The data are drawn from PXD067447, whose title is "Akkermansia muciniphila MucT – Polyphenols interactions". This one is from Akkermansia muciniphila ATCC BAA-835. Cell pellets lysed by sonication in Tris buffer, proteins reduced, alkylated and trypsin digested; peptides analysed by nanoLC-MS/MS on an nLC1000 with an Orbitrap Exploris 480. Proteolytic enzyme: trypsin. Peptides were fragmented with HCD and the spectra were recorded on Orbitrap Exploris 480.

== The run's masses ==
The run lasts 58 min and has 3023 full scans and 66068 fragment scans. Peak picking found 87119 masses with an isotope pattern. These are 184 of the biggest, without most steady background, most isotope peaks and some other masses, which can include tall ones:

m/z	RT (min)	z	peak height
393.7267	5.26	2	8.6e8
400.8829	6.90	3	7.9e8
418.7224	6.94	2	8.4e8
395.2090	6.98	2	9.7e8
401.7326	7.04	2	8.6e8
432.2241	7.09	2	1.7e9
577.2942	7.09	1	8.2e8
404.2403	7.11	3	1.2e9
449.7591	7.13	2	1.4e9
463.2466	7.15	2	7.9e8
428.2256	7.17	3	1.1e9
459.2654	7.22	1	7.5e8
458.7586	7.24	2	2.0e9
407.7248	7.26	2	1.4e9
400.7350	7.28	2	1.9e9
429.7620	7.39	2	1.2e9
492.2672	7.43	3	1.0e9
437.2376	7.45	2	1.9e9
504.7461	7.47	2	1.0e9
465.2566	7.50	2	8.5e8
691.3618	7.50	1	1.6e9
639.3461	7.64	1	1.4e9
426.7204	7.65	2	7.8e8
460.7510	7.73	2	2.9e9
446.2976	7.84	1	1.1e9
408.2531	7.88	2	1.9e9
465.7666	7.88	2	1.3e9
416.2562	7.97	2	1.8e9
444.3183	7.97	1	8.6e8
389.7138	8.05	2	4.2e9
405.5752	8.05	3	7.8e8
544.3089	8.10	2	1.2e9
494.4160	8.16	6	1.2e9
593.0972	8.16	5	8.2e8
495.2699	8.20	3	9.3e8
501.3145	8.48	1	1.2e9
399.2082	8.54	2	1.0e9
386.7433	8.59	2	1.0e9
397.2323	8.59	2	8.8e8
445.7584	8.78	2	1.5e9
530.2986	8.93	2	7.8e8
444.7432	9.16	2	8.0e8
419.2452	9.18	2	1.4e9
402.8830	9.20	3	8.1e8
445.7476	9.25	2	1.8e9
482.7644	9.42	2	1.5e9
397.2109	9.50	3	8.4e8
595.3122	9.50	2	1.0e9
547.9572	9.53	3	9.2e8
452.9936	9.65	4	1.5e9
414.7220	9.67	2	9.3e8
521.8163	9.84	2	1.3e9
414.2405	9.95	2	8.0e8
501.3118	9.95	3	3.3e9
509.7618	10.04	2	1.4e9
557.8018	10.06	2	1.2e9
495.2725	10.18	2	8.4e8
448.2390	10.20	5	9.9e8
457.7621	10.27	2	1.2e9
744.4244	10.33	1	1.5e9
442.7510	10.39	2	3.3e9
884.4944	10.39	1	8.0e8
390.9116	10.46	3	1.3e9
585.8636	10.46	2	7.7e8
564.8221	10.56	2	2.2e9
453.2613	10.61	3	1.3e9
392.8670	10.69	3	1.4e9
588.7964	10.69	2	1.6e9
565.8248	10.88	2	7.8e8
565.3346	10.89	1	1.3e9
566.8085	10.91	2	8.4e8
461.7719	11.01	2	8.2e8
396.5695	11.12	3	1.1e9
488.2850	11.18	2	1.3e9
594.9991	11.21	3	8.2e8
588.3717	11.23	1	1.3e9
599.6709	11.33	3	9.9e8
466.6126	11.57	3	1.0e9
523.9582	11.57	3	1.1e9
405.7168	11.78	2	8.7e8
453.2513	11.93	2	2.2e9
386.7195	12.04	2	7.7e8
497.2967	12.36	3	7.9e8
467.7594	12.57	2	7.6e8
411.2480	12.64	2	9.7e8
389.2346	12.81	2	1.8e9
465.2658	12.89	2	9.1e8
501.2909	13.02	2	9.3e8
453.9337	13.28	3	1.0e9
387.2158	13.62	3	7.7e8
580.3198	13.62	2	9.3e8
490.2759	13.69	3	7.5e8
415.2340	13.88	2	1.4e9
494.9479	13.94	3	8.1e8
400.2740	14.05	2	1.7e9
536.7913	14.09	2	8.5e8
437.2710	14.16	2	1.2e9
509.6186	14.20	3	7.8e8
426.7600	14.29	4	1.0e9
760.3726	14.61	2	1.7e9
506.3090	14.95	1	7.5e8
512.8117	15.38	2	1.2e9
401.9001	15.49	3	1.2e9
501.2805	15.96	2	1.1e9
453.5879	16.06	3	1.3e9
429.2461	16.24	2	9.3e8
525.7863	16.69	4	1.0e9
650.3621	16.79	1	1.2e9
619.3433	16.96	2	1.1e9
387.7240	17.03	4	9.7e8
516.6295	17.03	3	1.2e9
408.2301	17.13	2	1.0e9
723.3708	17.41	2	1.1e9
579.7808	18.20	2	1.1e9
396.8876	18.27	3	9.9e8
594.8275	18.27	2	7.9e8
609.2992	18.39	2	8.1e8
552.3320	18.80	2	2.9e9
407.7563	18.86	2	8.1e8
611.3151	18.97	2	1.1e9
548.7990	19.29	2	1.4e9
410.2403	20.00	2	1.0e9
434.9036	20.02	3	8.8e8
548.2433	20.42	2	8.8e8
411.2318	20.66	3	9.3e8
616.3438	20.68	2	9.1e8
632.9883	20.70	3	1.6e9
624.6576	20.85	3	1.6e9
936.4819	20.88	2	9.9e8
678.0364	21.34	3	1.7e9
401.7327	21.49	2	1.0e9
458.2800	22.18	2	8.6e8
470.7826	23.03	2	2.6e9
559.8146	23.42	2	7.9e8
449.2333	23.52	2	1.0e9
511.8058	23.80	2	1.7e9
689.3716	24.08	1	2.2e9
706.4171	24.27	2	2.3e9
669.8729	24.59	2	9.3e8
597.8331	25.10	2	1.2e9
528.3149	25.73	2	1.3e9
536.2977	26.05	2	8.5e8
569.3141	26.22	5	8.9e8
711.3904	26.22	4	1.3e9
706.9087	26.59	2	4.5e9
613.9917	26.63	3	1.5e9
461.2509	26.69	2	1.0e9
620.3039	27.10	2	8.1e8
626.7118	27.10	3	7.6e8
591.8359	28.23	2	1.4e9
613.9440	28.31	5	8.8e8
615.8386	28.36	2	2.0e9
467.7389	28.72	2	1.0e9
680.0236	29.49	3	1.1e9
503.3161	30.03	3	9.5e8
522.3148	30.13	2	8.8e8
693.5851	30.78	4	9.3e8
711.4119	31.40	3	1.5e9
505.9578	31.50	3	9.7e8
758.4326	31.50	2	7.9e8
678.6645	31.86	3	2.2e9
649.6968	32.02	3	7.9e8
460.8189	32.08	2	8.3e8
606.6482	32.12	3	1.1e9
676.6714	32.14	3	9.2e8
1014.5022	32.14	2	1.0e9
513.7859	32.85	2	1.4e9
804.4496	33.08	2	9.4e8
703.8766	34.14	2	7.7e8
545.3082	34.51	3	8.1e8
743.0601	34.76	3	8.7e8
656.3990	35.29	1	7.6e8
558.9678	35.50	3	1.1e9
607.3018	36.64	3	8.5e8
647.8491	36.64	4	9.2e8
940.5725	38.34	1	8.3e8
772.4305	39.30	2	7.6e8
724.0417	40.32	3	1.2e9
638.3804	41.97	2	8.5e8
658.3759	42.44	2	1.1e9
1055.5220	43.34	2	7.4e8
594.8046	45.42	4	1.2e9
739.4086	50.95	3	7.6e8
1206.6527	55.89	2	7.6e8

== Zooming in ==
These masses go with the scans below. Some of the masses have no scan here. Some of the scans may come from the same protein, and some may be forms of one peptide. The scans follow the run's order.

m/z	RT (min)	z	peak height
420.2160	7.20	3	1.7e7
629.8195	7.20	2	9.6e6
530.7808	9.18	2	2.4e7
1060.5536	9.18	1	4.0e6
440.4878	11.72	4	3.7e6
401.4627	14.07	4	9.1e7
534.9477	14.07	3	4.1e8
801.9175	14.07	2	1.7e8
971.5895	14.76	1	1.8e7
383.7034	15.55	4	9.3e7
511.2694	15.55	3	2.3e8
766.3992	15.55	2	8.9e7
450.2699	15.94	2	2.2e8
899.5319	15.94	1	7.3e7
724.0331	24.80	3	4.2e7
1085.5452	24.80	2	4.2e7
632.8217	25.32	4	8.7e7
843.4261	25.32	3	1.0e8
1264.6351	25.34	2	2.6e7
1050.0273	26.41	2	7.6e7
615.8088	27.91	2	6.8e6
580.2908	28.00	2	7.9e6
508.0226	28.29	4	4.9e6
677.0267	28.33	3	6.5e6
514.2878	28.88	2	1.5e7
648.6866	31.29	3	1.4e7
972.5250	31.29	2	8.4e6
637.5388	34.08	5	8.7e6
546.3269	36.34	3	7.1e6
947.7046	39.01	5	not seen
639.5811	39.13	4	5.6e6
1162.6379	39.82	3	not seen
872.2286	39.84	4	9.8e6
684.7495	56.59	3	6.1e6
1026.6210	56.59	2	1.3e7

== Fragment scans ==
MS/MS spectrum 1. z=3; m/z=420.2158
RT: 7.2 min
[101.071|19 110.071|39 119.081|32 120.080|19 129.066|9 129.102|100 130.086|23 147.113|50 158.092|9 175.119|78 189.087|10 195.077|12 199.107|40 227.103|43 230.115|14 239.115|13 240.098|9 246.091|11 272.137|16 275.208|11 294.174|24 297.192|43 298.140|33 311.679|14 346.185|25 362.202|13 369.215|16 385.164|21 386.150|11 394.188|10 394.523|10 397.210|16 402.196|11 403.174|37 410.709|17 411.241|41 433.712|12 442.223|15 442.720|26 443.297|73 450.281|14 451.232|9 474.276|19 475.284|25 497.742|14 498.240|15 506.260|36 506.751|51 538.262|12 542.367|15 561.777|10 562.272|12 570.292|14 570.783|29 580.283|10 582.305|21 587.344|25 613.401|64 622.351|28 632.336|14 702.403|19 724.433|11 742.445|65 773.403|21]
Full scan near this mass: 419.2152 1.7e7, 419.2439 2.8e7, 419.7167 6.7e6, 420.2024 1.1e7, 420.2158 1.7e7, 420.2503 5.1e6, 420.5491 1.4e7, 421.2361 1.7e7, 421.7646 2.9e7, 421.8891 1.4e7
Ions assigned: y1 +K at 147.113, y3 +FR at 450.281, y4 +H at 587.344, y4^2+ at 294.174, y6 +AD at 773.403, y7^2+ +Q at 451.232, b2 +TQ at 230.115, y1-H2O at 129.102, y1-NH3 at 130.086, y7-H2O^2+ at 442.223, y7-NH3^2+ at 442.720, y8-H2O^2+ at 506.260, y8-NH3^2+ at 506.751, y9-H2O^2+ at 570.292, y9-NH3^2+ at 570.783, immonium Q at 101.071, immonium H at 110.071, immonium F at 120.080
Shortlist:
- TQQQADHFRK (99%)

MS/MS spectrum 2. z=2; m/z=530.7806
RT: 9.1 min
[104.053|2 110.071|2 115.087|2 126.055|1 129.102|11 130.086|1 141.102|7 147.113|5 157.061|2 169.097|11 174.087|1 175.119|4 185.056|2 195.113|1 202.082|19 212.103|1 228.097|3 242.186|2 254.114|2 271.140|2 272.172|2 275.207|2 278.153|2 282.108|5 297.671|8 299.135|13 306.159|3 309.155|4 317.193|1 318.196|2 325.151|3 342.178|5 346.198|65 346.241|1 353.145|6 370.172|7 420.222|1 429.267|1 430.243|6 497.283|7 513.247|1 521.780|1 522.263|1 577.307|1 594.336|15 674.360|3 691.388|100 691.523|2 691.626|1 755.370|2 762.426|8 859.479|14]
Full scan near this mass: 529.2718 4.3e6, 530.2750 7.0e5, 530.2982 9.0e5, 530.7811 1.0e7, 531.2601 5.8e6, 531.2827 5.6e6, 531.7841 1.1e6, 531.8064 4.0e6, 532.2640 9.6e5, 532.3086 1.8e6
Ions assigned: y1 +R at 175.119, y2 +P at 272.172, y4 +PQ at 497.283, y5 +P at 594.336, y5^2+ at 297.671, y6 +P at 691.388, y6^2+ at 346.198, y7 +A at 762.426, y8 +P at 859.479, y8^2+ at 430.243, b2 +SN at 202.082, b3 +P at 299.135, b4 +A at 370.172, y5-NH3 at 577.307, y6-NH3 at 674.360, b2-NH3 at 185.056, b3-NH3 at 282.108, b4-NH3 at 353.145, a2 at 174.087, a3 at 271.140, a4 at 342.178, p-H2O^2+ at 521.780, p-NH3^2+ at 522.263, internal PA-CO at 141.102, internal PA at 169.097, internal PP at 195.113, internal NP at 212.103, internal PPPQ at 420.222
Shortlist:
- SNPAPPPQPR (99%)

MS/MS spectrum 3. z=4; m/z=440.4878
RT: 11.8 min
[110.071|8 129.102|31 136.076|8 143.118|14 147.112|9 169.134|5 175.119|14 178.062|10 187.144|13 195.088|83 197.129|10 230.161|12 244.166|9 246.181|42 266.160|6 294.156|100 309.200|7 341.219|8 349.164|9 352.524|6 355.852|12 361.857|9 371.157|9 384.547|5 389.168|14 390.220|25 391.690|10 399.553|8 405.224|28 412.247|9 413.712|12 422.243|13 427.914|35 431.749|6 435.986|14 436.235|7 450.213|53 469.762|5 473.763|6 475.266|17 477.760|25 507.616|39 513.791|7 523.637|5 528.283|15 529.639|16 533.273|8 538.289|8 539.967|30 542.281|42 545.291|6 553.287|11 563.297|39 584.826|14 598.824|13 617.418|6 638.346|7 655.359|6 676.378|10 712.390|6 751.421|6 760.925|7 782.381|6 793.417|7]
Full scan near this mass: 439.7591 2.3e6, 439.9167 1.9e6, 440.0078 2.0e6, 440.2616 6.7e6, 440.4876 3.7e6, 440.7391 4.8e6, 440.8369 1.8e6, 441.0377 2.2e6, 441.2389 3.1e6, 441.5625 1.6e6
Ions assigned: y1 +R at 175.119, y2 +C[+71.0371] at 349.164, y3 +T at 450.213, y4 +L at 563.297, y5 +I at 676.378, b7^2+ at 413.712, b8^2+ +K at 477.760, b9^2+ +E at 542.281, b9^3+ at 361.857, b10^2+ +I at 598.824, b10^3+ at 399.553, b11^2+ +L at 655.359, y4-H2O at 545.291, b9-H2O^2+ at 533.273, p-H2O^4+ at 435.986, p-NH3^4+ at 436.235
Shortlist:
- REGRPTEKEILTC[+71.0371]R (90%)

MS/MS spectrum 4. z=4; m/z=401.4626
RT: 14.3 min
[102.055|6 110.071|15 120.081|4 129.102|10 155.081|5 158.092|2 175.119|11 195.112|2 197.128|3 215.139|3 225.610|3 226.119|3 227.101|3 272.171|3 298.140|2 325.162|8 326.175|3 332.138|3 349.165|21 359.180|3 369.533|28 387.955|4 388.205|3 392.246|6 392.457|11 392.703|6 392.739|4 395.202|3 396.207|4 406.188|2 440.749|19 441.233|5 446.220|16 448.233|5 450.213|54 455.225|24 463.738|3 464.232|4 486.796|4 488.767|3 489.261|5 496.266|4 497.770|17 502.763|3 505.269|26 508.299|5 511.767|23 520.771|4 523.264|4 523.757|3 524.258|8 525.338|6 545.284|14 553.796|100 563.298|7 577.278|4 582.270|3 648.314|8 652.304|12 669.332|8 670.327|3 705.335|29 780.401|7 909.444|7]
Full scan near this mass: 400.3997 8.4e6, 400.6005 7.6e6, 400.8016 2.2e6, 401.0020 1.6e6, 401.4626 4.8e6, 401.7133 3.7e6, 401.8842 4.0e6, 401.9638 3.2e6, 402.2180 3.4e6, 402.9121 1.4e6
Compared with scan 3, this peptide measures about 156.10 Da lighter. The peaks in common include that scan's y1, y2, y3 and y4. Shifted by that mass, divided by the ion's charge: scan 3's b9^2+ to 464.232 (b8^2+ here), b10^2+ to 520.771 (b9^2+ here).
Ions assigned: y1 +R at 175.119, y2 +C[+71.0371] at 349.165, y3 +T at 450.213, y3^2+ at 225.610, y4 +L at 563.298, b8^2+ at 464.232, b9^2+ +I at 520.771, y1-NH3 at 158.092, y2-NH3 at 332.138, y4-H2O at 545.284, b3-H2O at 325.162, b5-H2O at 523.264, b6-H2O at 652.304, b7-H2O at 780.401, b8-H2O at 909.444, b8-H2O^2+ at 455.225, b9-H2O^2+ at 511.767, a1 at 102.055
Shortlist:
- EGRPTEKEILTC[+71.0371]R (90%)

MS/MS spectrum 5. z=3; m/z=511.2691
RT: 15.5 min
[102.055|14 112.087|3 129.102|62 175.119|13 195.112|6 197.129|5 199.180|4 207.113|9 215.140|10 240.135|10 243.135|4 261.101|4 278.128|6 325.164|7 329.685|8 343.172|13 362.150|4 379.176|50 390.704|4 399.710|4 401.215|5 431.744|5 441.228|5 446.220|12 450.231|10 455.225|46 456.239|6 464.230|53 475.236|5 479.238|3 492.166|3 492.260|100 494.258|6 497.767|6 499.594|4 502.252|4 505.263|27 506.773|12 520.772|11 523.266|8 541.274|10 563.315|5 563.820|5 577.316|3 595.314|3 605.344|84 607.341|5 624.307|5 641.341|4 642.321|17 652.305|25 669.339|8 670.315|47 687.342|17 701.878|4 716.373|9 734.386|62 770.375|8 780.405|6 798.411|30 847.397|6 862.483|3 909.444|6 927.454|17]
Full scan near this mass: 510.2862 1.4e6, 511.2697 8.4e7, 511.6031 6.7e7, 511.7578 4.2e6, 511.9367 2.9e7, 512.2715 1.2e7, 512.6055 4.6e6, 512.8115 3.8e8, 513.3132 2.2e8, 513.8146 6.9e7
Against scan 4, the neutral mass is about 71.04 Da lighter. The peaks in common include that scan's b8^2+, b9^2+ and y1. Moved by the same mass: scan 4's y2 to 278.128, y3 to 379.176, y4 to 492.260.
Ions assigned: y1 +R at 175.119, y2 +C at 278.128, y3 +T at 379.176, y4 +L at 492.260, y5 +I at 605.344, y6 +E at 734.386, y7 +K at 862.483, y7^2+ at 431.744, y10^2+ +PTE at 595.314, y12^2+ +GR at 701.878, b3 +EGR at 343.172, b5 +PT at 541.274, b6 +E at 670.315, b7 +K at 798.411, b7^2+ at 399.710, b8 +E at 927.454, b8^2+ at 464.230, b9^2+ +I at 520.772, b10^2+ +L at 577.316, y2-NH3 at 261.101, y3-NH3 at 362.150, y4-NH3 at 475.236, y6-H2O at 716.373, b3-H2O at 325.164, b5-H2O at 523.266, b6-H2O at 652.305, b7-H2O at 780.405, b7-H2O^2+ at 390.704, b8-H2O at 909.444, b8-H2O^2+ at 455.225, a1 at 102.055, a6 at 642.321, p-H2O^3+ at 505.263, internal LT-H2O at 197.129, internal LT at 215.140, internal EI at 243.135, immonium R-NH3 at 112.087
Shortlist:
- EGRPTEKEILTCR (99%)

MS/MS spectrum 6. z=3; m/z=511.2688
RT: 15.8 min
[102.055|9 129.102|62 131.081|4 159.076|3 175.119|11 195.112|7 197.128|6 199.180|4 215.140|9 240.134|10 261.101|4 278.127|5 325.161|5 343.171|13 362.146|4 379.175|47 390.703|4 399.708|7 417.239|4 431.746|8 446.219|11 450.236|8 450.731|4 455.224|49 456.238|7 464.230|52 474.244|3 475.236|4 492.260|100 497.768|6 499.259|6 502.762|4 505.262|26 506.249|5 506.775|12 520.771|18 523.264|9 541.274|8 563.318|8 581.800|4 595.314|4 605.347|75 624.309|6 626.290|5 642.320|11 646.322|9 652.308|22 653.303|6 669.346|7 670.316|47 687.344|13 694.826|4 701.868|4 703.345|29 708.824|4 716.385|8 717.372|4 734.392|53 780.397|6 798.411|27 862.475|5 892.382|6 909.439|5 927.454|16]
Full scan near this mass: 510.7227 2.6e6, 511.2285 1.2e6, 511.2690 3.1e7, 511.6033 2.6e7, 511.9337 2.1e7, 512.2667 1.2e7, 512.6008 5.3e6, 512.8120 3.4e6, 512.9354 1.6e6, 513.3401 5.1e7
The same precursor as scan 5 and at about the same time. Recurring here: that scan's y3, y4, y5, y6, y7, y7^2+, y10^2+ and y12^2+.
Ions assigned: y1 +R at 175.119, y2 +C at 278.127, y3 +T at 379.175, y4 +L at 492.260, y5 +I at 605.347, y6 +E at 734.392, y7 +K at 862.475, y7^2+ at 431.746, y10^2+ +PTE at 595.314, y12^2+ +GR at 701.868, b3 +EGR at 343.171, b5 +PT at 541.274, b6 +E at 670.316, b7 +K at 798.411, b7^2+ at 399.708, b8 +E at 927.454, b8^2+ at 464.230, b9^2+ +I at 520.771, y2-NH3 at 261.101, y3-NH3 at 362.146, y4-H2O at 474.244, y4-NH3 at 475.236, y6-H2O at 716.385, b3-H2O at 325.161, b5-H2O at 523.264, b6-H2O at 652.308, b7-H2O at 780.397, b7-H2O^2+ at 390.703, b8-H2O at 909.439, b8-H2O^2+ at 455.224, a1 at 102.055, a2 at 159.076, a6 at 642.320, p-H2O^3+ at 505.262, internal LT-H2O at 197.128, internal LT at 215.140
Shortlist:
- EGRPTEKEILTCR (99%)

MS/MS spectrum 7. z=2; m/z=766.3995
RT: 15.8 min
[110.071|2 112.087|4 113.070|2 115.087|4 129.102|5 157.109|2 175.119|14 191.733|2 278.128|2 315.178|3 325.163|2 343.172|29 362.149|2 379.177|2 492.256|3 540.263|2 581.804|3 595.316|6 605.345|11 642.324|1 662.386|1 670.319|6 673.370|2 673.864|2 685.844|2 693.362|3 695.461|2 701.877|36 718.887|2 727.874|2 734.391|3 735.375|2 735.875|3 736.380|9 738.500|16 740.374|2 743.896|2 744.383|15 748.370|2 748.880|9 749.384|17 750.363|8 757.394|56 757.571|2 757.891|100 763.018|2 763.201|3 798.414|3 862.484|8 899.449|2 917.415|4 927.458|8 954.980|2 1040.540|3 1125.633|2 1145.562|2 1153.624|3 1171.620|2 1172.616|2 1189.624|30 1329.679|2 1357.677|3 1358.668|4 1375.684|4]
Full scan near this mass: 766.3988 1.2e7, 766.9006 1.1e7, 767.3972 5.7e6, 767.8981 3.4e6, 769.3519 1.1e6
Same neutral mass as scan 6, in a different charge state and at about the same time. Shared peaks include that scan's y2, y3, y4, y5, y6, y7, y10^2+ and y12^2+.
Ions assigned: y1 +R at 175.119, y2 +C at 278.128, y3 +T at 379.177, y4 +L at 492.256, y5 +I at 605.345, y6 +E at 734.391, y7 +K at 862.484, y10 +PTE at 1189.624, y10^2+ at 595.316, y11^2+ +R at 673.370, y12^2+ +G at 701.877, b3 +EGR at 343.172, b6 +PTE at 670.319, b7 +K at 798.414, b8 +E at 927.458, b9 +I at 1040.540, b10 +L at 1153.624, b12 +TC at 1357.677, y1-H2O at 157.109, y3-NH3 at 362.149, y10-H2O at 1171.620, y10-NH3 at 1172.616, y12-NH3^2+ at 693.362, b3-H2O at 325.163, a3 at 315.178, a6 at 642.324, a10 at 1125.633, a12 at 1329.679, p-H2O^2+ at 757.394, p-NH3^2+ at 757.891, immonium R-NH3 at 112.087
Shortlist:
- EGRPTEKEILTCR (99%)

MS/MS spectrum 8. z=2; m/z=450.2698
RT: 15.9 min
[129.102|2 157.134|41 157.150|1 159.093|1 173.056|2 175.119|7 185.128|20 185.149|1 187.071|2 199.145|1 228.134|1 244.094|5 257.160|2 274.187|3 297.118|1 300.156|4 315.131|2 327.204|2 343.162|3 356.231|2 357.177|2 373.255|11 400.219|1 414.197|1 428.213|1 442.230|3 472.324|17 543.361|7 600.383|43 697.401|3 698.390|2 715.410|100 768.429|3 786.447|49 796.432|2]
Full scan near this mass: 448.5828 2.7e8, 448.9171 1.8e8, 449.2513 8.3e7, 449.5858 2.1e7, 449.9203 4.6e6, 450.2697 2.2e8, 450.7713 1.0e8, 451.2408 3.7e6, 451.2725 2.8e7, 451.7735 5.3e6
Ions assigned: y1 +R at 175.119, y2 +V at 274.187, y3 +V at 373.255, y4 +V at 472.324, y5 +A at 543.361, y6 +G at 600.383, y7 +D at 715.410, y8 +A at 786.447, b2 +LA at 185.128, b3 +D at 300.156, b4 +G at 357.177, b5 +A at 428.213, y2-NH3 at 257.160, y3-NH3 at 356.231, y7-H2O at 697.401, y8-H2O at 768.429, a2 at 157.134, a5 at 400.219, internal DG at 173.056, internal AD at 187.071, internal VV at 199.145, internal GAV at 228.134, internal ADG at 244.094, internal ADGA at 315.131, internal GAVV at 327.204, internal DGAV at 343.162
Shortlist:
- LADGAVVVR (99%)

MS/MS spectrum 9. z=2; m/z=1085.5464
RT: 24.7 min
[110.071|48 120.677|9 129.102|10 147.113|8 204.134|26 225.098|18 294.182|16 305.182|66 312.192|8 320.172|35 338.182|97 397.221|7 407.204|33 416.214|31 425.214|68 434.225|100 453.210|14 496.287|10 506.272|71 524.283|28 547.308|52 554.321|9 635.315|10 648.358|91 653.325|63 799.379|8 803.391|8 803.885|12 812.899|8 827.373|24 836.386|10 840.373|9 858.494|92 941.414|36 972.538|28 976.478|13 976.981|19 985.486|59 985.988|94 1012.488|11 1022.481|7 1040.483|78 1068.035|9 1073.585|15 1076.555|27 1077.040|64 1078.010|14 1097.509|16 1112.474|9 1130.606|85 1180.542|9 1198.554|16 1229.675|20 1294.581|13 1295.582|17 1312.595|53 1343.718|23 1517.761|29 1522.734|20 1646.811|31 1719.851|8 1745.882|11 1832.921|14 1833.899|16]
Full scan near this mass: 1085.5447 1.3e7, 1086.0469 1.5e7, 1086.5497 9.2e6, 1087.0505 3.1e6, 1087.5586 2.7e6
Ions assigned: y1 +K at 147.113, y2 +G at 204.134, y3 +T at 305.182, y4 +E at 434.225, y5 +I at 547.308, y6 +T at 648.358, y8 +PI at 858.494, y9 +N at 972.538, y10 +T at 1073.585, y11 +G at 1130.606, y12 +V at 1229.675, y13 +N at 1343.718, y14 +C[+71.0371] at 1517.761, y15 +E at 1646.811, y16 +V at 1745.882, y17 +S at 1832.921, y18^2+ +H at 985.486, b3 +SIH at 338.182, b4 +S at 425.214, b5 +V at 524.283, b6 +E at 653.325, b7 +C[+71.0371] at 827.373, b8 +N at 941.414, b9 +V at 1040.483, b10 +G at 1097.509, b11 +T at 1198.554, b12 +N at 1312.595, b14 +PI at 1522.734, b19^2+ at 1012.488, y1-H2O at 129.102, y4-H2O at 416.214, y18-H2O^2+ at 976.478, y18-NH3^2+ at 976.981, b3-H2O at 320.172, b4-H2O at 407.204, b5-H2O at 506.272, b6-H2O at 635.315, b9-H2O at 1022.481, b11-H2O at 1180.542, b12-H2O at 1294.581, b15-H2O^2+ at 803.391, b15-NH3^2+ at 803.885, b16-NH3 at 1719.851, a4 at 397.221, a5 at 496.287, a7 at 799.379, p-NH3^2+ at 1077.040, internal HS at 225.098, internal PIT-H2O at 294.182, internal PIT at 312.192, internal HSVE at 453.210, internal PITIE at 554.321, immonium H at 110.071, y18^2+ 13C at 985.988, b12-H2O 13C at 1295.582
Shortlist:
- SIHSVEC[+71.0371]NVGTNPITIETGK (90%)

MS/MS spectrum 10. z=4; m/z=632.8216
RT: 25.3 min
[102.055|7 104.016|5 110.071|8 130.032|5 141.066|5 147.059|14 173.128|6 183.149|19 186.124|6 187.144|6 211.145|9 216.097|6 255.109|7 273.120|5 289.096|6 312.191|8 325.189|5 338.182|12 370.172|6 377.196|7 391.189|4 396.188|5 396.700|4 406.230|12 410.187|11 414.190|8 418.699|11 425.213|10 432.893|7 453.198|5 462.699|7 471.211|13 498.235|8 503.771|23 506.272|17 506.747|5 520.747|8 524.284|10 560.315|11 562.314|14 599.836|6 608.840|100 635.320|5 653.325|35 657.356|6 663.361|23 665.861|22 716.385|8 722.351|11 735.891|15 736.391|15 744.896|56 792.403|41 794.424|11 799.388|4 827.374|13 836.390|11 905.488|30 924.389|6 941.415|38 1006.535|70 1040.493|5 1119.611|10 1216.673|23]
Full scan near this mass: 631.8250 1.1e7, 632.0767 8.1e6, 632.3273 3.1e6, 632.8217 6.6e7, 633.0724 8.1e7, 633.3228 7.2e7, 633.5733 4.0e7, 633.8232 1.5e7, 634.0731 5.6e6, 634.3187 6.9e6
Against scan 9, the neutral mass is about 358.18 Da heavier. Shared peaks include scan 9's b3, b4, b5, b6, b7, b8 and b9. Moved by the same mass: scan 9's y2 to 562.314 (y5 here), y3 to 663.361 (y6 here), y4 to 792.403 (y7 here), y5 to 905.488 (y8 here), y6 to 1006.535 (y9 here).
Ions assigned: y3 +MAR at 377.196, y5 +GK at 562.314, y6 +T at 663.361, y7 +E at 792.403, y8 +I at 905.488, y9 +T at 1006.535, y9^2+ at 503.771, y10 +I at 1119.611, y10^2+ at 560.315, y11 +P at 1216.673, y11^2+ at 608.840, y11^3+ at 406.230, y12^2+ +N at 665.861, y13^2+ +T at 716.385, y14^2+ +G at 744.896, y15^2+ +V at 794.424, b3 +SIH at 338.182, b4 +S at 425.213, b5 +V at 524.284, b6 +E at 653.325, b7 +C[+71.0371] at 827.374, b7^2+ at 414.190, b8 +N at 941.415, b8^2+ at 471.211, b9 +V at 1040.493, b9^2+ at 520.747, y11-H2O^2+ at 599.836, y14-H2O^2+ at 735.891, b5-H2O at 506.272, b6-H2O at 635.320, b8-NH3 at 924.389, b8-NH3^2+ at 462.699, a2 at 173.128, internal PI-CO at 183.149, internal GK at 186.124, internal PI at 211.145, internal TN at 216.097, internal GTN-H2O at 255.109, internal GTN at 273.120, internal C[+71.0371]N at 289.096, internal PIT at 312.191, internal NPI at 325.189, internal GTNP at 370.172, immonium E at 102.055, immonium H at 110.071, y14-H2O^2+ 13C at 736.391
Shortlist:
- SIHSVEC[+71.0371]NVGTNPITIETGKMAR (90%)

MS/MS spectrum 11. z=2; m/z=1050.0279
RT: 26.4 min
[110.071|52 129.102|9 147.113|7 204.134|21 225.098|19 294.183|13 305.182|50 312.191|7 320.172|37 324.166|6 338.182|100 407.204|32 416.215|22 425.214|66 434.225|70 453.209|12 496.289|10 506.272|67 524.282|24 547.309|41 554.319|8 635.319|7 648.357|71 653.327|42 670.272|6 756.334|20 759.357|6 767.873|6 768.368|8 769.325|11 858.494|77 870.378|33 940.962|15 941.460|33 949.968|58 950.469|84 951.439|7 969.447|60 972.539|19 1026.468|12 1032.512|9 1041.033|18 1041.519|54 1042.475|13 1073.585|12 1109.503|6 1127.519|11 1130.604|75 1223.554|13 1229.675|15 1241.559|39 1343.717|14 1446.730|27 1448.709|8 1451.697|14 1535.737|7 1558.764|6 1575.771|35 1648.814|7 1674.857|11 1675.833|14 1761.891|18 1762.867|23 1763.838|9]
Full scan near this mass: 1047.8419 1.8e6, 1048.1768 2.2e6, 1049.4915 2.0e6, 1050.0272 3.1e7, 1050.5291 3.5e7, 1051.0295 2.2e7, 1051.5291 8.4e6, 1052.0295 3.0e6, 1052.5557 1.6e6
Against scan 9, the neutral mass is about 71.04 Da lighter. Recurring here: that scan's y5, y6, y8, y9, y10, y11, y12 and y13. Moved by the same mass: scan 9's b7 to 756.334, b8 to 870.378, b9 to 969.447, b10 to 1026.468, b11 to 1127.519.
Ions assigned: y1 +K at 147.113, y2 +G at 204.134, y3 +T at 305.182, y4 +E at 434.225, y5 +I at 547.309, y6 +T at 648.357, y8 +PI at 858.494, y9 +N at 972.539, y10 +T at 1073.585, y11 +G at 1130.604, y12 +V at 1229.675, y13 +N at 1343.717, y14 +C at 1446.730, y15 +E at 1575.771, y18^2+ +HSV at 949.968, b3 +SIH at 338.182, b4 +S at 425.214, b5 +V at 524.282, b6 +E at 653.327, b7 +C at 756.334, b8 +N at 870.378, b9 +V at 969.447, b10 +G at 1026.468, b11 +T at 1127.519, b12 +N at 1241.559, b14 +PI at 1451.697, y1-H2O at 129.102, y4-H2O at 416.215, y18-H2O^2+ at 940.962, y18-NH3^2+ at 941.460, b3-H2O at 320.172, b4-H2O at 407.204, b5-H2O at 506.272, b6-H2O at 635.319, b9-H2O at 951.439, b11-H2O at 1109.503, b12-H2O at 1223.554, b15-H2O^2+ at 767.873, b15-NH3^2+ at 768.368, b16-NH3 at 1648.814, a5 at 496.289, p-NH3^2+ at 1041.519, internal HS at 225.098, internal PIT-H2O at 294.183, internal PIT at 312.191, internal HSV at 324.166, internal HSVE at 453.209, internal PITIE at 554.319, immonium H at 110.071, y18^2+ 13C at 950.469
Shortlist:
- SIHSVECNVGTNPITIETGK (99%)

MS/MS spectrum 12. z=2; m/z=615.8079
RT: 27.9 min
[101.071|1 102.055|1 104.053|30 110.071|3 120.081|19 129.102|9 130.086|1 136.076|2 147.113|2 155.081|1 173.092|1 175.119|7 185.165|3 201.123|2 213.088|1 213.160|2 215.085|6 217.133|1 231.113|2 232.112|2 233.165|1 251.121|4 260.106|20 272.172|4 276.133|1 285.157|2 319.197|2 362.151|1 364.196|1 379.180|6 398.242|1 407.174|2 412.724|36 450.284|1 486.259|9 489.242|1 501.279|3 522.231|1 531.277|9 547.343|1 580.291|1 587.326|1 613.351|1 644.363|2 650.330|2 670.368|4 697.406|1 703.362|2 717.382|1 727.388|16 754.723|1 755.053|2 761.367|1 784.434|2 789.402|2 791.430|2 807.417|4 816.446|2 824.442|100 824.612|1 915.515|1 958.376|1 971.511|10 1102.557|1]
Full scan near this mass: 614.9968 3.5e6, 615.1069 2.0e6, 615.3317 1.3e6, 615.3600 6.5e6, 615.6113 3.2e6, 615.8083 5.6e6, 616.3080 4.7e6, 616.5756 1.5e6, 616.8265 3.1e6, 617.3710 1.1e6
Ions assigned: y1 +R at 175.119, y3 +FK at 450.284, y4 +Y at 613.351, y5 +G at 670.368, y6 +G at 727.388, y6^2+ at 364.196, y7 +P at 824.442, y7^2+ at 412.724, y8 +F at 971.511, y8^2+ at 486.259, y9 +M at 1102.557, y10^2+ +G at 580.291, b3 +AGM at 260.106, b4 +F at 407.174, y7-NH3 at 807.417, a2 at 101.071, a3 at 232.112, a4 at 379.180, internal PG at 155.081, internal PGGYF at 522.231, internal PGGYFK at 650.330, immonium M at 104.053, immonium F at 120.081, immonium Y at 136.076
Shortlist:
- AGMFPGGYFKR (99%)

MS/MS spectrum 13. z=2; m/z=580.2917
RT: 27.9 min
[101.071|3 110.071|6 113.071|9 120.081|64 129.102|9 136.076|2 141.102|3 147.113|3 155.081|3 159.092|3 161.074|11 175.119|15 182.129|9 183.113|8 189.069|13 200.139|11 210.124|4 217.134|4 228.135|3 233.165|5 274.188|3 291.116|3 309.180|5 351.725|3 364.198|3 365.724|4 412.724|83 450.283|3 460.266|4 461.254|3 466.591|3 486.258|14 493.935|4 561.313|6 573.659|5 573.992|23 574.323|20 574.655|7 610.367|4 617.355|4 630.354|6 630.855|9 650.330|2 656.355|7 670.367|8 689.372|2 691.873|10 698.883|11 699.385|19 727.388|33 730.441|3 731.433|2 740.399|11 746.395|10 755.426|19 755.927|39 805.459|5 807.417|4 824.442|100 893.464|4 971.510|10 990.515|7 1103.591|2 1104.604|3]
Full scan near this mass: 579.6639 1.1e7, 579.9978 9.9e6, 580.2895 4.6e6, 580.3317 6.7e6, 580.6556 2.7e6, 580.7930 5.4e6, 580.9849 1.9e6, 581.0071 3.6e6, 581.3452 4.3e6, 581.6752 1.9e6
Relative to scan 12, the neutral mass is about 71.03 Da lighter. Shared peaks include that scan's y3, y5, y6, y6^2+, y7, y7^2+, y8 and y8^2+. Moved by the same mass: that scan's b3 to 189.069 (b2 here).
Ions assigned: y1 +R at 175.119, y3 +FK at 450.283, y5 +GY at 670.367, y6 +G at 727.388, y6^2+ at 364.198, y7 +P at 824.442, y7^2+ at 412.724, y8 +F at 971.510, y8^2+ at 486.258, b2 +GM at 189.069, y7-NH3 at 807.417, a2 at 161.074, internal PG at 155.081, internal PGGYFK at 650.330, immonium F at 120.081, immonium Y at 136.076
Shortlist:
- GMFPGGYFKR (99%)

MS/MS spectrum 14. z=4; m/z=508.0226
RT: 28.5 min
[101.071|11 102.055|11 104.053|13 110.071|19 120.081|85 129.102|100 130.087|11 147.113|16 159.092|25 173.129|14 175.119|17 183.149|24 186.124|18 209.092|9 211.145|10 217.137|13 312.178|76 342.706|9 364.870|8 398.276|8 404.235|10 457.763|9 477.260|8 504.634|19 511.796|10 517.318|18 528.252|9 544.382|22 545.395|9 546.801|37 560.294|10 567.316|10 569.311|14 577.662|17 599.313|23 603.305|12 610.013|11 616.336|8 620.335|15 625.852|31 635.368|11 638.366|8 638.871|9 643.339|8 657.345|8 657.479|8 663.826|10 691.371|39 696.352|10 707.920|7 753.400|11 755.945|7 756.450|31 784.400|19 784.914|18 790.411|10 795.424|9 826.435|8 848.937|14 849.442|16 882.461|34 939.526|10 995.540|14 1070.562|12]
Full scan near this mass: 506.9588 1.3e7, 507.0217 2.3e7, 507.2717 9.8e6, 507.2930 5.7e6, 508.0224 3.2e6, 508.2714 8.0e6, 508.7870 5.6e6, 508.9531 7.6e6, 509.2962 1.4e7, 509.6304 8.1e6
Ions assigned: y1 +K at 147.113, y4 +YKE at 567.316, y5 +E at 696.352, y6 +V at 795.424, y7 +S at 882.461, y8 +L at 995.540, y9^2+ +P at 546.801, y9^3+ at 364.870, y10^2+ +F at 620.335, b6 at 643.339, b7 +F at 790.411, y1-H2O at 129.102, y1-NH3 at 130.087, b2-NH3 at 211.145, immonium Q at 101.071, immonium E at 102.055, immonium F at 120.081
Shortlist:
- VKEGQTFFPLSVEYKEK (99%)

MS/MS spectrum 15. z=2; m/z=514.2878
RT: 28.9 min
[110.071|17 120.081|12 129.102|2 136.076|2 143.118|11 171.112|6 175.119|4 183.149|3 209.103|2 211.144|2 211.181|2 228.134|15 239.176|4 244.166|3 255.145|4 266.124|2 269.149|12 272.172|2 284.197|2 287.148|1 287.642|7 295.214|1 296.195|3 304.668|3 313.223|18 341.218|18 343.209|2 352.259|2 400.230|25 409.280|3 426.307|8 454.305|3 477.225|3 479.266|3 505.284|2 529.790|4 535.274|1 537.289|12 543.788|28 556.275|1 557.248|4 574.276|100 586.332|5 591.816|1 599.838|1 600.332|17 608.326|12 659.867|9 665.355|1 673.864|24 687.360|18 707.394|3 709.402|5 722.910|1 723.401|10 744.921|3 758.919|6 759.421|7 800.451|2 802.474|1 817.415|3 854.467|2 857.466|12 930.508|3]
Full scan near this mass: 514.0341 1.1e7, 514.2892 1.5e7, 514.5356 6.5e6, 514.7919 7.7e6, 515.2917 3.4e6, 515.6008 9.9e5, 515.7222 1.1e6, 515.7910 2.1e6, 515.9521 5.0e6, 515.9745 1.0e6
Ions assigned: y1 +R at 175.119, y5 at 477.225, y6 +P at 574.276, y6^2+ at 287.642, y7 +I at 687.360, y8 +L at 800.451, y9 +G at 857.466, b2 +GL at 171.112, b3 +G at 228.134, b4 +L at 341.218, b5 +I at 454.305, y6-NH3 at 557.248, a2 at 143.118, a4 at 313.223, a5 at 426.307, p-H2O^2+ at 505.284, internal IP-CO at 183.149, internal IP at 211.144, internal LGL at 284.197
Shortlist:
- GLGLIPGGGMR (90%)

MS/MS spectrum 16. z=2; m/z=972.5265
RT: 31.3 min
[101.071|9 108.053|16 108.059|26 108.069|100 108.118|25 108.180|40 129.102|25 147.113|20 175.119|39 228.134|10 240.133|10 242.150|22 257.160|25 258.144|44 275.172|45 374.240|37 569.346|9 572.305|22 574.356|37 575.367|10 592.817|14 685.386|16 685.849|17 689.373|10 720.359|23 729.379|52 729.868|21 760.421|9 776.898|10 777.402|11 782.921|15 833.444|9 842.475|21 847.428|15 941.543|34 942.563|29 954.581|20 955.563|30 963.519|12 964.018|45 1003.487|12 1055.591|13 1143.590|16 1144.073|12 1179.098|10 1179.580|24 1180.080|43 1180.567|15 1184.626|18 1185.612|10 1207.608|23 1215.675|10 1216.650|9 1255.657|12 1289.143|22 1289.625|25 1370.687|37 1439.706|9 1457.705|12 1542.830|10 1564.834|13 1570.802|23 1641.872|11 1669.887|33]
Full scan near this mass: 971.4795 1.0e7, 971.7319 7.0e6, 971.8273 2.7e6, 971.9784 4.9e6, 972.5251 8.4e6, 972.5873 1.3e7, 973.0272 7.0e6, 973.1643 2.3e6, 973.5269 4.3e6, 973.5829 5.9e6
Ions assigned: y1 +K at 147.113, y2 +Q at 275.172, y3 +V at 374.240, y5 +SL at 574.356, y6 +D at 689.373, y7 +A at 760.421, y11 at 1215.675, b3 +VAS at 258.144, b7 at 729.379, b8 +I at 842.475, b9 +V at 941.543, b10 +N at 1055.591, b11 +E at 1184.626, b11^2+ at 592.817, b12 +A at 1255.657, b13 +D at 1370.687, b13^2+ at 685.849, b14 +S at 1457.705, b15 +L at 1570.802, b16 +V at 1669.887, y1-H2O at 129.102, y2-H2O at 257.160, b3-H2O at 240.133, b14-H2O at 1439.706, b14-H2O^2+ at 720.359, b15-H2O^2+ at 776.898, b15-NH3^2+ at 777.402, a16 at 1641.872, p-H2O^2+ at 963.519, p-NH3^2+ at 964.018, internal VQ at 228.134, immonium Q at 101.071
Shortlist:
- VASSRLDIVNEADSLVQK (99%)

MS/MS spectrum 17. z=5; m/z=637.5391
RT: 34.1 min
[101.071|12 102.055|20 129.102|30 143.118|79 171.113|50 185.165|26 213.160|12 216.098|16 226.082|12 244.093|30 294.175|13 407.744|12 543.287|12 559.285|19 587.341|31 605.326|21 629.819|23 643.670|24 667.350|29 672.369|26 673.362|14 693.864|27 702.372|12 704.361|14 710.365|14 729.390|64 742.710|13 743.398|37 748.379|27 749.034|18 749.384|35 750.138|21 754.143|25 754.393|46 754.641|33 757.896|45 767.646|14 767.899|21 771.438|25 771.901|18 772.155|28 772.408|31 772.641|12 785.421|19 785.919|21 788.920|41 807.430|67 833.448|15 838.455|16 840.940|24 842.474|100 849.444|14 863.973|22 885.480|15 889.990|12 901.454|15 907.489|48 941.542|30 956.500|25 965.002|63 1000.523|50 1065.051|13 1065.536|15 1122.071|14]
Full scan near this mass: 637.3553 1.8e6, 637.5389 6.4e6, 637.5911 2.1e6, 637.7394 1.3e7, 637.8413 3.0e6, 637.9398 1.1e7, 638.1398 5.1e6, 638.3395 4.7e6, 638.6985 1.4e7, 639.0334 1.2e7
Relative to scan 16, the neutral mass is about 1239.62 Da heavier. The peaks in common include that scan's b7, b8 and b9.
Ions assigned: y4 at 587.341, y4^2+ at 294.175, y5 +D at 702.372, y10^2+ at 629.819, y11^2+ +K at 693.864, y12^2+ +Q at 757.896, y13^2+ +V at 807.430, y14^2+ +L at 863.973, y15^2+ +S at 907.489, y15^3+ at 605.326, y16^2+ +D at 965.002, y16^3+ at 643.670, y17^2+ +A at 1000.523, y17^3+ at 667.350, y18^2+ +E at 1065.051, y18^3+ at 710.365, y19^2+ +N at 1122.071, y19^3+ at 748.379, b2 +VA at 171.113, b7 at 729.390, b8 +I at 842.474, b9 +V at 941.542, y1-H2O at 129.102, y12-NH3^2+ at 749.384, a2 at 143.118, internal IV-CO at 185.165, internal IV at 213.160, internal NE-CO at 216.098, internal NE-H2O at 226.082, internal NE at 244.093, immonium Q at 101.071, immonium E at 102.055
Shortlist:
- VASSRLDIVNEADSLVQKTQQQADHFRK (99%)

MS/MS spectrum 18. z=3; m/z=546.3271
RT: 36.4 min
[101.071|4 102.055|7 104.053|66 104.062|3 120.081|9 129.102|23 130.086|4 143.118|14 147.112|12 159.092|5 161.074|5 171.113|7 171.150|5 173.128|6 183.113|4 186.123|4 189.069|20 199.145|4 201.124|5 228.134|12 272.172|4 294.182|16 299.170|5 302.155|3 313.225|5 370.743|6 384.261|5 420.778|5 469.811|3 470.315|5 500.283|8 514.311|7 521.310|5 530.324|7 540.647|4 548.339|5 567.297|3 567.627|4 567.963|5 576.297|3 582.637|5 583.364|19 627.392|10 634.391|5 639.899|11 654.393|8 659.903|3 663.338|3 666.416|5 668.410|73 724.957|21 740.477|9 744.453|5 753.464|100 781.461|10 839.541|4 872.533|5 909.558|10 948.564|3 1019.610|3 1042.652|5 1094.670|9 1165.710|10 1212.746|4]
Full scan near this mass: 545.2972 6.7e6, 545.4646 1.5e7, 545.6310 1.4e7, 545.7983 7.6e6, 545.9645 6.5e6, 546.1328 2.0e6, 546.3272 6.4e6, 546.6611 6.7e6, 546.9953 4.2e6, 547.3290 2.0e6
Ions assigned: y1 +K at 147.112, y2 +F at 294.182, y4 +NL at 521.310, y5 +L at 634.391, y6 +F at 781.461, y7 +K at 909.558, y9 +GK at 1094.670, y10 +A at 1165.710, y10^2+ at 583.364, y11^2+ +L at 639.899, y12^2+ +G at 668.410, y13^2+ +I at 724.957, y14^2+ +G at 753.464, b2 +MG at 189.069, b3 +I at 302.155, y1-H2O at 129.102, y1-NH3 at 130.086, y12-NH3^2+ at 659.903, a2 at 161.074, p-NH3^3+ at 540.647, internal GI-CO at 143.118, internal GI at 171.113, internal GK at 186.123, internal LN at 228.134, internal GLAG at 299.170, immonium M at 104.053, immonium F at 120.081
Shortlist:
- MGIGLAGKKFLNLFK (99%)

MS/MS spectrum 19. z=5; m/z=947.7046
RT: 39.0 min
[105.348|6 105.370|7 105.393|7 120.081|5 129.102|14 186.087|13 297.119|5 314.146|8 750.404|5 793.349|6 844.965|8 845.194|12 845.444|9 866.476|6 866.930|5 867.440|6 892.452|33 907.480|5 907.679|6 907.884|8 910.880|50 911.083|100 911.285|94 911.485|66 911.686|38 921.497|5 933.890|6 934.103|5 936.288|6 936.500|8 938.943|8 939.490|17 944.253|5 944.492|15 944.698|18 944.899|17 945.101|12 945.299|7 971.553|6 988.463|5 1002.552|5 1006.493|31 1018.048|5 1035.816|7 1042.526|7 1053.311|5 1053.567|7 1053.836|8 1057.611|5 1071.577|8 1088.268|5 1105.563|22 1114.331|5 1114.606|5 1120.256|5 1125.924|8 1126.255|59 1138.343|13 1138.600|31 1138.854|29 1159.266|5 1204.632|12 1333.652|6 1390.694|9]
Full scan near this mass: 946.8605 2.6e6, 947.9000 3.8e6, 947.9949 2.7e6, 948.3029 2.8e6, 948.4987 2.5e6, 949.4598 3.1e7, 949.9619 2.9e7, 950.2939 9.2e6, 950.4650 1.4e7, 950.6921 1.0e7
Ions assigned: no assignments
Shortlist: no confident match

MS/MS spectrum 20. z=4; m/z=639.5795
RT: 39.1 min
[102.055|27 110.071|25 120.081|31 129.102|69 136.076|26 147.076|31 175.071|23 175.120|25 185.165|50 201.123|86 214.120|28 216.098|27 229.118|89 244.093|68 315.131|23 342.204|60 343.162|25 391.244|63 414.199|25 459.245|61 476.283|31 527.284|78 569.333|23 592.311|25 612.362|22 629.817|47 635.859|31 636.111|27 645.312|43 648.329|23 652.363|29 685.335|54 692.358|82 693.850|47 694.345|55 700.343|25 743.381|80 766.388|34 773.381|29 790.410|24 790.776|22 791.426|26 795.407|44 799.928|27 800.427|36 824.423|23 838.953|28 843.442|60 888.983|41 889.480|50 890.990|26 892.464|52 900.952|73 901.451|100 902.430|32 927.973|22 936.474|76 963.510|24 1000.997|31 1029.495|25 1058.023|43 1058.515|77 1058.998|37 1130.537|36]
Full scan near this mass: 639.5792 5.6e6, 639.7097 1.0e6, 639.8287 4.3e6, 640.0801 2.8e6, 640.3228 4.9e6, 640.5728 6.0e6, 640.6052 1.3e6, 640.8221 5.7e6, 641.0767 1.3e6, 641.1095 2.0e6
Ions assigned: y1 +R at 175.120, y3 +HF at 459.245, y5 +AD at 645.312, y6 +Q at 773.381, y8 +QQ at 1029.495, y9 +T at 1130.537, y10^2+ +K at 629.817, y11^2+ +Q at 693.850, y12^2+ +V at 743.381, y13^2+ +L at 799.928, y14^2+ +S at 843.442, y15^2+ +D at 900.952, y16^2+ +A at 936.474, y17^2+ +E at 1000.997, y18^2+ +N at 1058.023, b2 +LD at 229.118, b3 +I at 342.204, y11-NH3^2+ at 685.335, y16-NH3^2+ at 927.973, a2 at 201.123, internal VN at 214.120, internal NE-CO at 216.098, internal NE at 244.093, internal NEA at 315.131, internal VNE at 343.162, internal VNEA at 414.199, immonium E at 102.055, immonium H at 110.071, immonium F at 120.081, y11^2+ 13C at 694.345, y13^2+ 13C at 800.427, y15^2+ 13C at 901.451
Shortlist:
- LDIVNEADSLVQKTQQQADHFR (99%)

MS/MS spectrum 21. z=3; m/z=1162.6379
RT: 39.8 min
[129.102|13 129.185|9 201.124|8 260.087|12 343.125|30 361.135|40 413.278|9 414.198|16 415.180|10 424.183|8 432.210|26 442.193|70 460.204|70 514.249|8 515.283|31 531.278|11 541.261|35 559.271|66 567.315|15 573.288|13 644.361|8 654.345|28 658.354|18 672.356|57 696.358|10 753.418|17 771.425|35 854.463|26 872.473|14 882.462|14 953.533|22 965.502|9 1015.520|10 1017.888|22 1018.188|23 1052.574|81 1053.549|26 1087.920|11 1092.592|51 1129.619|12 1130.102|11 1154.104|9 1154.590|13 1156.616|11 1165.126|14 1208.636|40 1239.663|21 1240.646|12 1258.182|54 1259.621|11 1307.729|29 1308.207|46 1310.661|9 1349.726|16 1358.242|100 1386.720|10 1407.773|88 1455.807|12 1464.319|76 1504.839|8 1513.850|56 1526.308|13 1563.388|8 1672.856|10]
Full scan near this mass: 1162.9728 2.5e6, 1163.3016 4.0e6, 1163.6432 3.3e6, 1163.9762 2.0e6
Relative to scan 14, the neutral mass is about 1456.83 Da heavier. Shared peaks include that scan's y4, y5 and y7.
Ions assigned: y4 at 567.315, y5 +E at 696.358, y7 +SV at 882.462, y9 +PL at 1092.592, y10 +F at 1239.663, y11 +F at 1386.720, y14 +GQT at 1672.856, y16^2+ +KE at 965.502, y19^2+ +TKV at 1129.619, y20^2+ +A at 1165.126, y21^2+ +S at 1208.636, y22^2+ +V at 1258.182, y23^2+ +V at 1307.729, y24^2+ +T at 1358.242, y25^2+ +V at 1407.773, y26^2+ +L at 1464.319, y27^2+ +V at 1513.850, y28^2+ +V at 1563.388, b3 +SGD at 260.087, b4 +T at 361.135, b5 +V at 460.204, b6 +V at 559.271, b7 +L at 672.356, b8 +V at 771.425, b9 +T at 872.473, y1-H2O at 129.102, y24-NH3^2+ at 1349.726, y26-NH3^2+ at 1455.807, y27-H2O^2+ at 1504.839, b4-H2O at 343.125, b5-H2O at 442.193, b6-H2O at 541.261, b7-H2O at 654.345, b8-H2O at 753.418, b9-H2O at 854.463, b10-H2O at 953.533, a5 at 432.210, a6 at 531.278, a7 at 644.361, p-H2O^3+ at 1156.616, internal TV at 201.124, internal TVVL at 413.278
Shortlist:
- SGDTVVLVTVVSATKVKEGQTFFPLSVEYKEK (99%)

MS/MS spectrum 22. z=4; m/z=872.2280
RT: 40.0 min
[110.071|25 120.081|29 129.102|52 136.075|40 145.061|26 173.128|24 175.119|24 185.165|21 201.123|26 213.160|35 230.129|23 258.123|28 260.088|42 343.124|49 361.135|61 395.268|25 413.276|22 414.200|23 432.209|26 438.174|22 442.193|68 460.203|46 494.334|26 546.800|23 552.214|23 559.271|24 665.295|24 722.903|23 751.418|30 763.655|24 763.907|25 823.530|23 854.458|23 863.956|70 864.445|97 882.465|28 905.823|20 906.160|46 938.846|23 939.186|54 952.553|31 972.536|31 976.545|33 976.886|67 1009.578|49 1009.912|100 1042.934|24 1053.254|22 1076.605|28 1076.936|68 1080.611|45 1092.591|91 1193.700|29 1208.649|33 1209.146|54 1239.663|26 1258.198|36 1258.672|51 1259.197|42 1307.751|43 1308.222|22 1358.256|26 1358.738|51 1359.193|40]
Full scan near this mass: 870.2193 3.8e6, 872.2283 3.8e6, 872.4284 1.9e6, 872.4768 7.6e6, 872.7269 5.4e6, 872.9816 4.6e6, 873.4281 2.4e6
Same neutral mass as scan 21, at another charge and at about the same time. Recurring here: scan 21's b5, b6, y7, y9, y10, y21^2+, y22^2+ and y24^2+.
Ions assigned: y7 at 882.465, y9 +PL at 1092.591, y9^2+ at 546.800, y10 +F at 1239.663, y21^2+ at 1208.649, y22^2+ +V at 1258.198, y24^2+ +TV at 1358.256, y24^3+ at 905.823, y25^3+ +V at 938.846, y26^3+ +L at 976.545, y27^3+ +V at 1009.578, b2 +SG at 145.061, b3 +D at 260.088, b4 +T at 361.135, b5 +V at 460.203, b6 +V at 559.271, y1-H2O at 129.102, y7-H2O at 864.445, b4-H2O at 343.124, b5-H2O at 442.193, b9-H2O at 854.458, a5 at 432.209, internal TVVL at 413.276, immonium F at 120.081, immonium Y at 136.075, y24^3+ 13C at 906.160, y25^3+ 13C at 939.186, y26^3+ 13C at 976.886, y27^3+ 13C at 1009.912, y21^2+ 13C at 1209.146
Shortlist:
- SGDTVVLVTVVSATKVKEGQTFFPLSVEYKEK (90%)

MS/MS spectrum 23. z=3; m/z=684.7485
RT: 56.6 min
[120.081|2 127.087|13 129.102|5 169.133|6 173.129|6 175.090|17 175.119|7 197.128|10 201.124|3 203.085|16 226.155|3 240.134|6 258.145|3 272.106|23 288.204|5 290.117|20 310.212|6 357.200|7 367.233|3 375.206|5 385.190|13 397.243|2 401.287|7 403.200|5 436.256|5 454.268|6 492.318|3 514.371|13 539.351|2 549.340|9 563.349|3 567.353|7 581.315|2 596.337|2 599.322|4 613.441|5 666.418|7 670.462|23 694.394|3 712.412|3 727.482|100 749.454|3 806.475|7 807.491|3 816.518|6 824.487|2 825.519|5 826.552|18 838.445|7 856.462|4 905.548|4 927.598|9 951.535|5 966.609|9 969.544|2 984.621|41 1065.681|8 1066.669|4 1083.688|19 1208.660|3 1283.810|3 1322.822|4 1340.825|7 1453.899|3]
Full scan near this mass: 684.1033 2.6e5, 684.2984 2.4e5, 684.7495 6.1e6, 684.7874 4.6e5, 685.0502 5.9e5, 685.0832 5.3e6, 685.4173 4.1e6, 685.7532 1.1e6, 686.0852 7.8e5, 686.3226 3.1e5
Ions assigned: y1 +R at 175.119, y2 +I at 288.204, y3 +L at 401.287, y4 +L at 514.371, y5 +V at 613.441, y6 +G at 670.462, y7 +G at 727.482, y8 +V at 826.552, y9 +T at 927.598, y10 +G at 984.621, y11 +V at 1083.688, y13 +SI at 1283.810, y14 +G at 1340.825, y15 +I at 1453.899, y17^2+ +PV at 825.519, b2 +AM at 203.085, b3 +S at 290.117, b4 +L at 403.200, b6 +PV at 599.322, b7 +I at 712.412, b9 +GS at 856.462, b10 +I at 969.544, y10-H2O at 966.609, y11-H2O at 1065.681, y11-NH3 at 1066.669, y14-H2O at 1322.822, y17-H2O^2+ at 816.518, b3-H2O at 272.106, b4-H2O at 385.190, b6-H2O at 581.315, b7-H2O at 694.394, b9-H2O at 838.445, b10-H2O at 951.535, b13-H2O at 1208.660, a2 at 175.090, a4 at 375.206, internal PV-CO at 169.133, internal SL-CO at 173.129, internal PV at 197.128, internal SL at 201.124, internal IGS-H2O at 240.134, internal IGS at 258.145, internal LPV at 310.212, internal PVIG at 367.233, internal SLPV at 397.243, internal PVIGS at 454.268, internal PVIGSI at 567.353
Shortlist:
- AMSLPVIGSIVGTVGGVLLIR (99%)

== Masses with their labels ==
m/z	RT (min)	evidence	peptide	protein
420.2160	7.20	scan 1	TQQQADHFRK	Uncharacterized protein (B2ULW4)
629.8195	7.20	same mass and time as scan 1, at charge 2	TQQQADHFRK	Uncharacterized protein (B2ULW4)
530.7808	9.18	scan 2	SNPAPPPQPR	Uncharacterized protein (B2ULW4)
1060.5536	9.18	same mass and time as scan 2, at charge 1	SNPAPPPQPR	Uncharacterized protein (B2ULW4)
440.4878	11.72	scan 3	REGRPTEKEILTC[+71.0371]R	pnp
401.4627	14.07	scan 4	EGRPTEKEILTC[+71.0371]R	pnp
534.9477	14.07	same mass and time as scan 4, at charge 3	EGRPTEKEILTC[+71.0371]R	pnp
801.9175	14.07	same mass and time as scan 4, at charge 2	EGRPTEKEILTC[+71.0371]R	pnp
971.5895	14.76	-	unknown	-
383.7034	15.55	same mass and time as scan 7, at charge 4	EGRPTEKEILTCR	pnp
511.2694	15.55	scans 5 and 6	EGRPTEKEILTCR	pnp
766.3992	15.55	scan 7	EGRPTEKEILTCR	pnp
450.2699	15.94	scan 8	LADGAVVVR	pnp
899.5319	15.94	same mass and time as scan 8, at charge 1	LADGAVVVR	pnp
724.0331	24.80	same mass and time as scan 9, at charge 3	SIHSVEC[+71.0371]NVGTNPITIETGK	pnp
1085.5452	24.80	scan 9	SIHSVEC[+71.0371]NVGTNPITIETGK	pnp
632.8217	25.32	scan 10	SIHSVEC[+71.0371]NVGTNPITIETGKMAR	pnp
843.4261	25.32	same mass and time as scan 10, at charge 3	SIHSVEC[+71.0371]NVGTNPITIETGKMAR	pnp
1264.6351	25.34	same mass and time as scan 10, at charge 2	SIHSVEC[+71.0371]NVGTNPITIETGKMAR	pnp
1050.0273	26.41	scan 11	SIHSVECNVGTNPITIETGK	pnp
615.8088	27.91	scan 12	AGMFPGGYFKR	pnp
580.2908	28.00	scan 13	GMFPGGYFKR	pnp
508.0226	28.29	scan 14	VKEGQTFFPLSVEYKEK	pnp
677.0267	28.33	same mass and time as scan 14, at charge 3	VKEGQTFFPLSVEYKEK	pnp
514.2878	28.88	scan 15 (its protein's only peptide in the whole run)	GLGLIPGGGMR	Hydrogenase expression/formation protein HypD (B2UKV2) (rests on one peptide)
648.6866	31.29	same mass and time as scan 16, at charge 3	VASSRLDIVNEADSLVQK	Uncharacterized protein (B2ULW4)
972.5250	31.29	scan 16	VASSRLDIVNEADSLVQK	Uncharacterized protein (B2ULW4)
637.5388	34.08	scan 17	VASSRLDIVNEADSLVQKTQQQADHFRK	Uncharacterized protein (B2ULW4)
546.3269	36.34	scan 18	MGIGLAGKKFLNLFK	Uncharacterized protein (B2ULW4)
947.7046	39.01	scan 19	unknown	-
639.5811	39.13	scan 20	LDIVNEADSLVQKTQQQADHFR	Uncharacterized protein (B2ULW4)
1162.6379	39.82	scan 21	SGDTVVLVTVVSATKVKEGQTFFPLSVEYKEK	pnp
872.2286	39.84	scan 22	SGDTVVLVTVVSATKVKEGQTFFPLSVEYKEK	pnp
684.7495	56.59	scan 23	AMSLPVIGSIVGTVGGVLLIR	Uncharacterized protein (B2ULW4)
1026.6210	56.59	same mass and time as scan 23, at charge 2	AMSLPVIGSIVGTVGGVLLIR	Uncharacterized protein (B2ULW4)

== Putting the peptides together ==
- Scans 1, 2, 16, 17, 18, 20 and 23: 7 peptides of Uncharacterized protein (Amuc_0164, B2ULW4). These scans cover residues 3-30, 35-55, 62-71 and 100-114 of its 114 residues.
- Scans 3, 4, 5, 6, 7, 8, 9, 10, 11, 12, 13, 14, 21 and 22: 9 peptides of Polyribonucleotide nucleotidyltransferase (pnp, B2UNA9). These scans cover residues 2-65 and 69-92 of its 714 residues.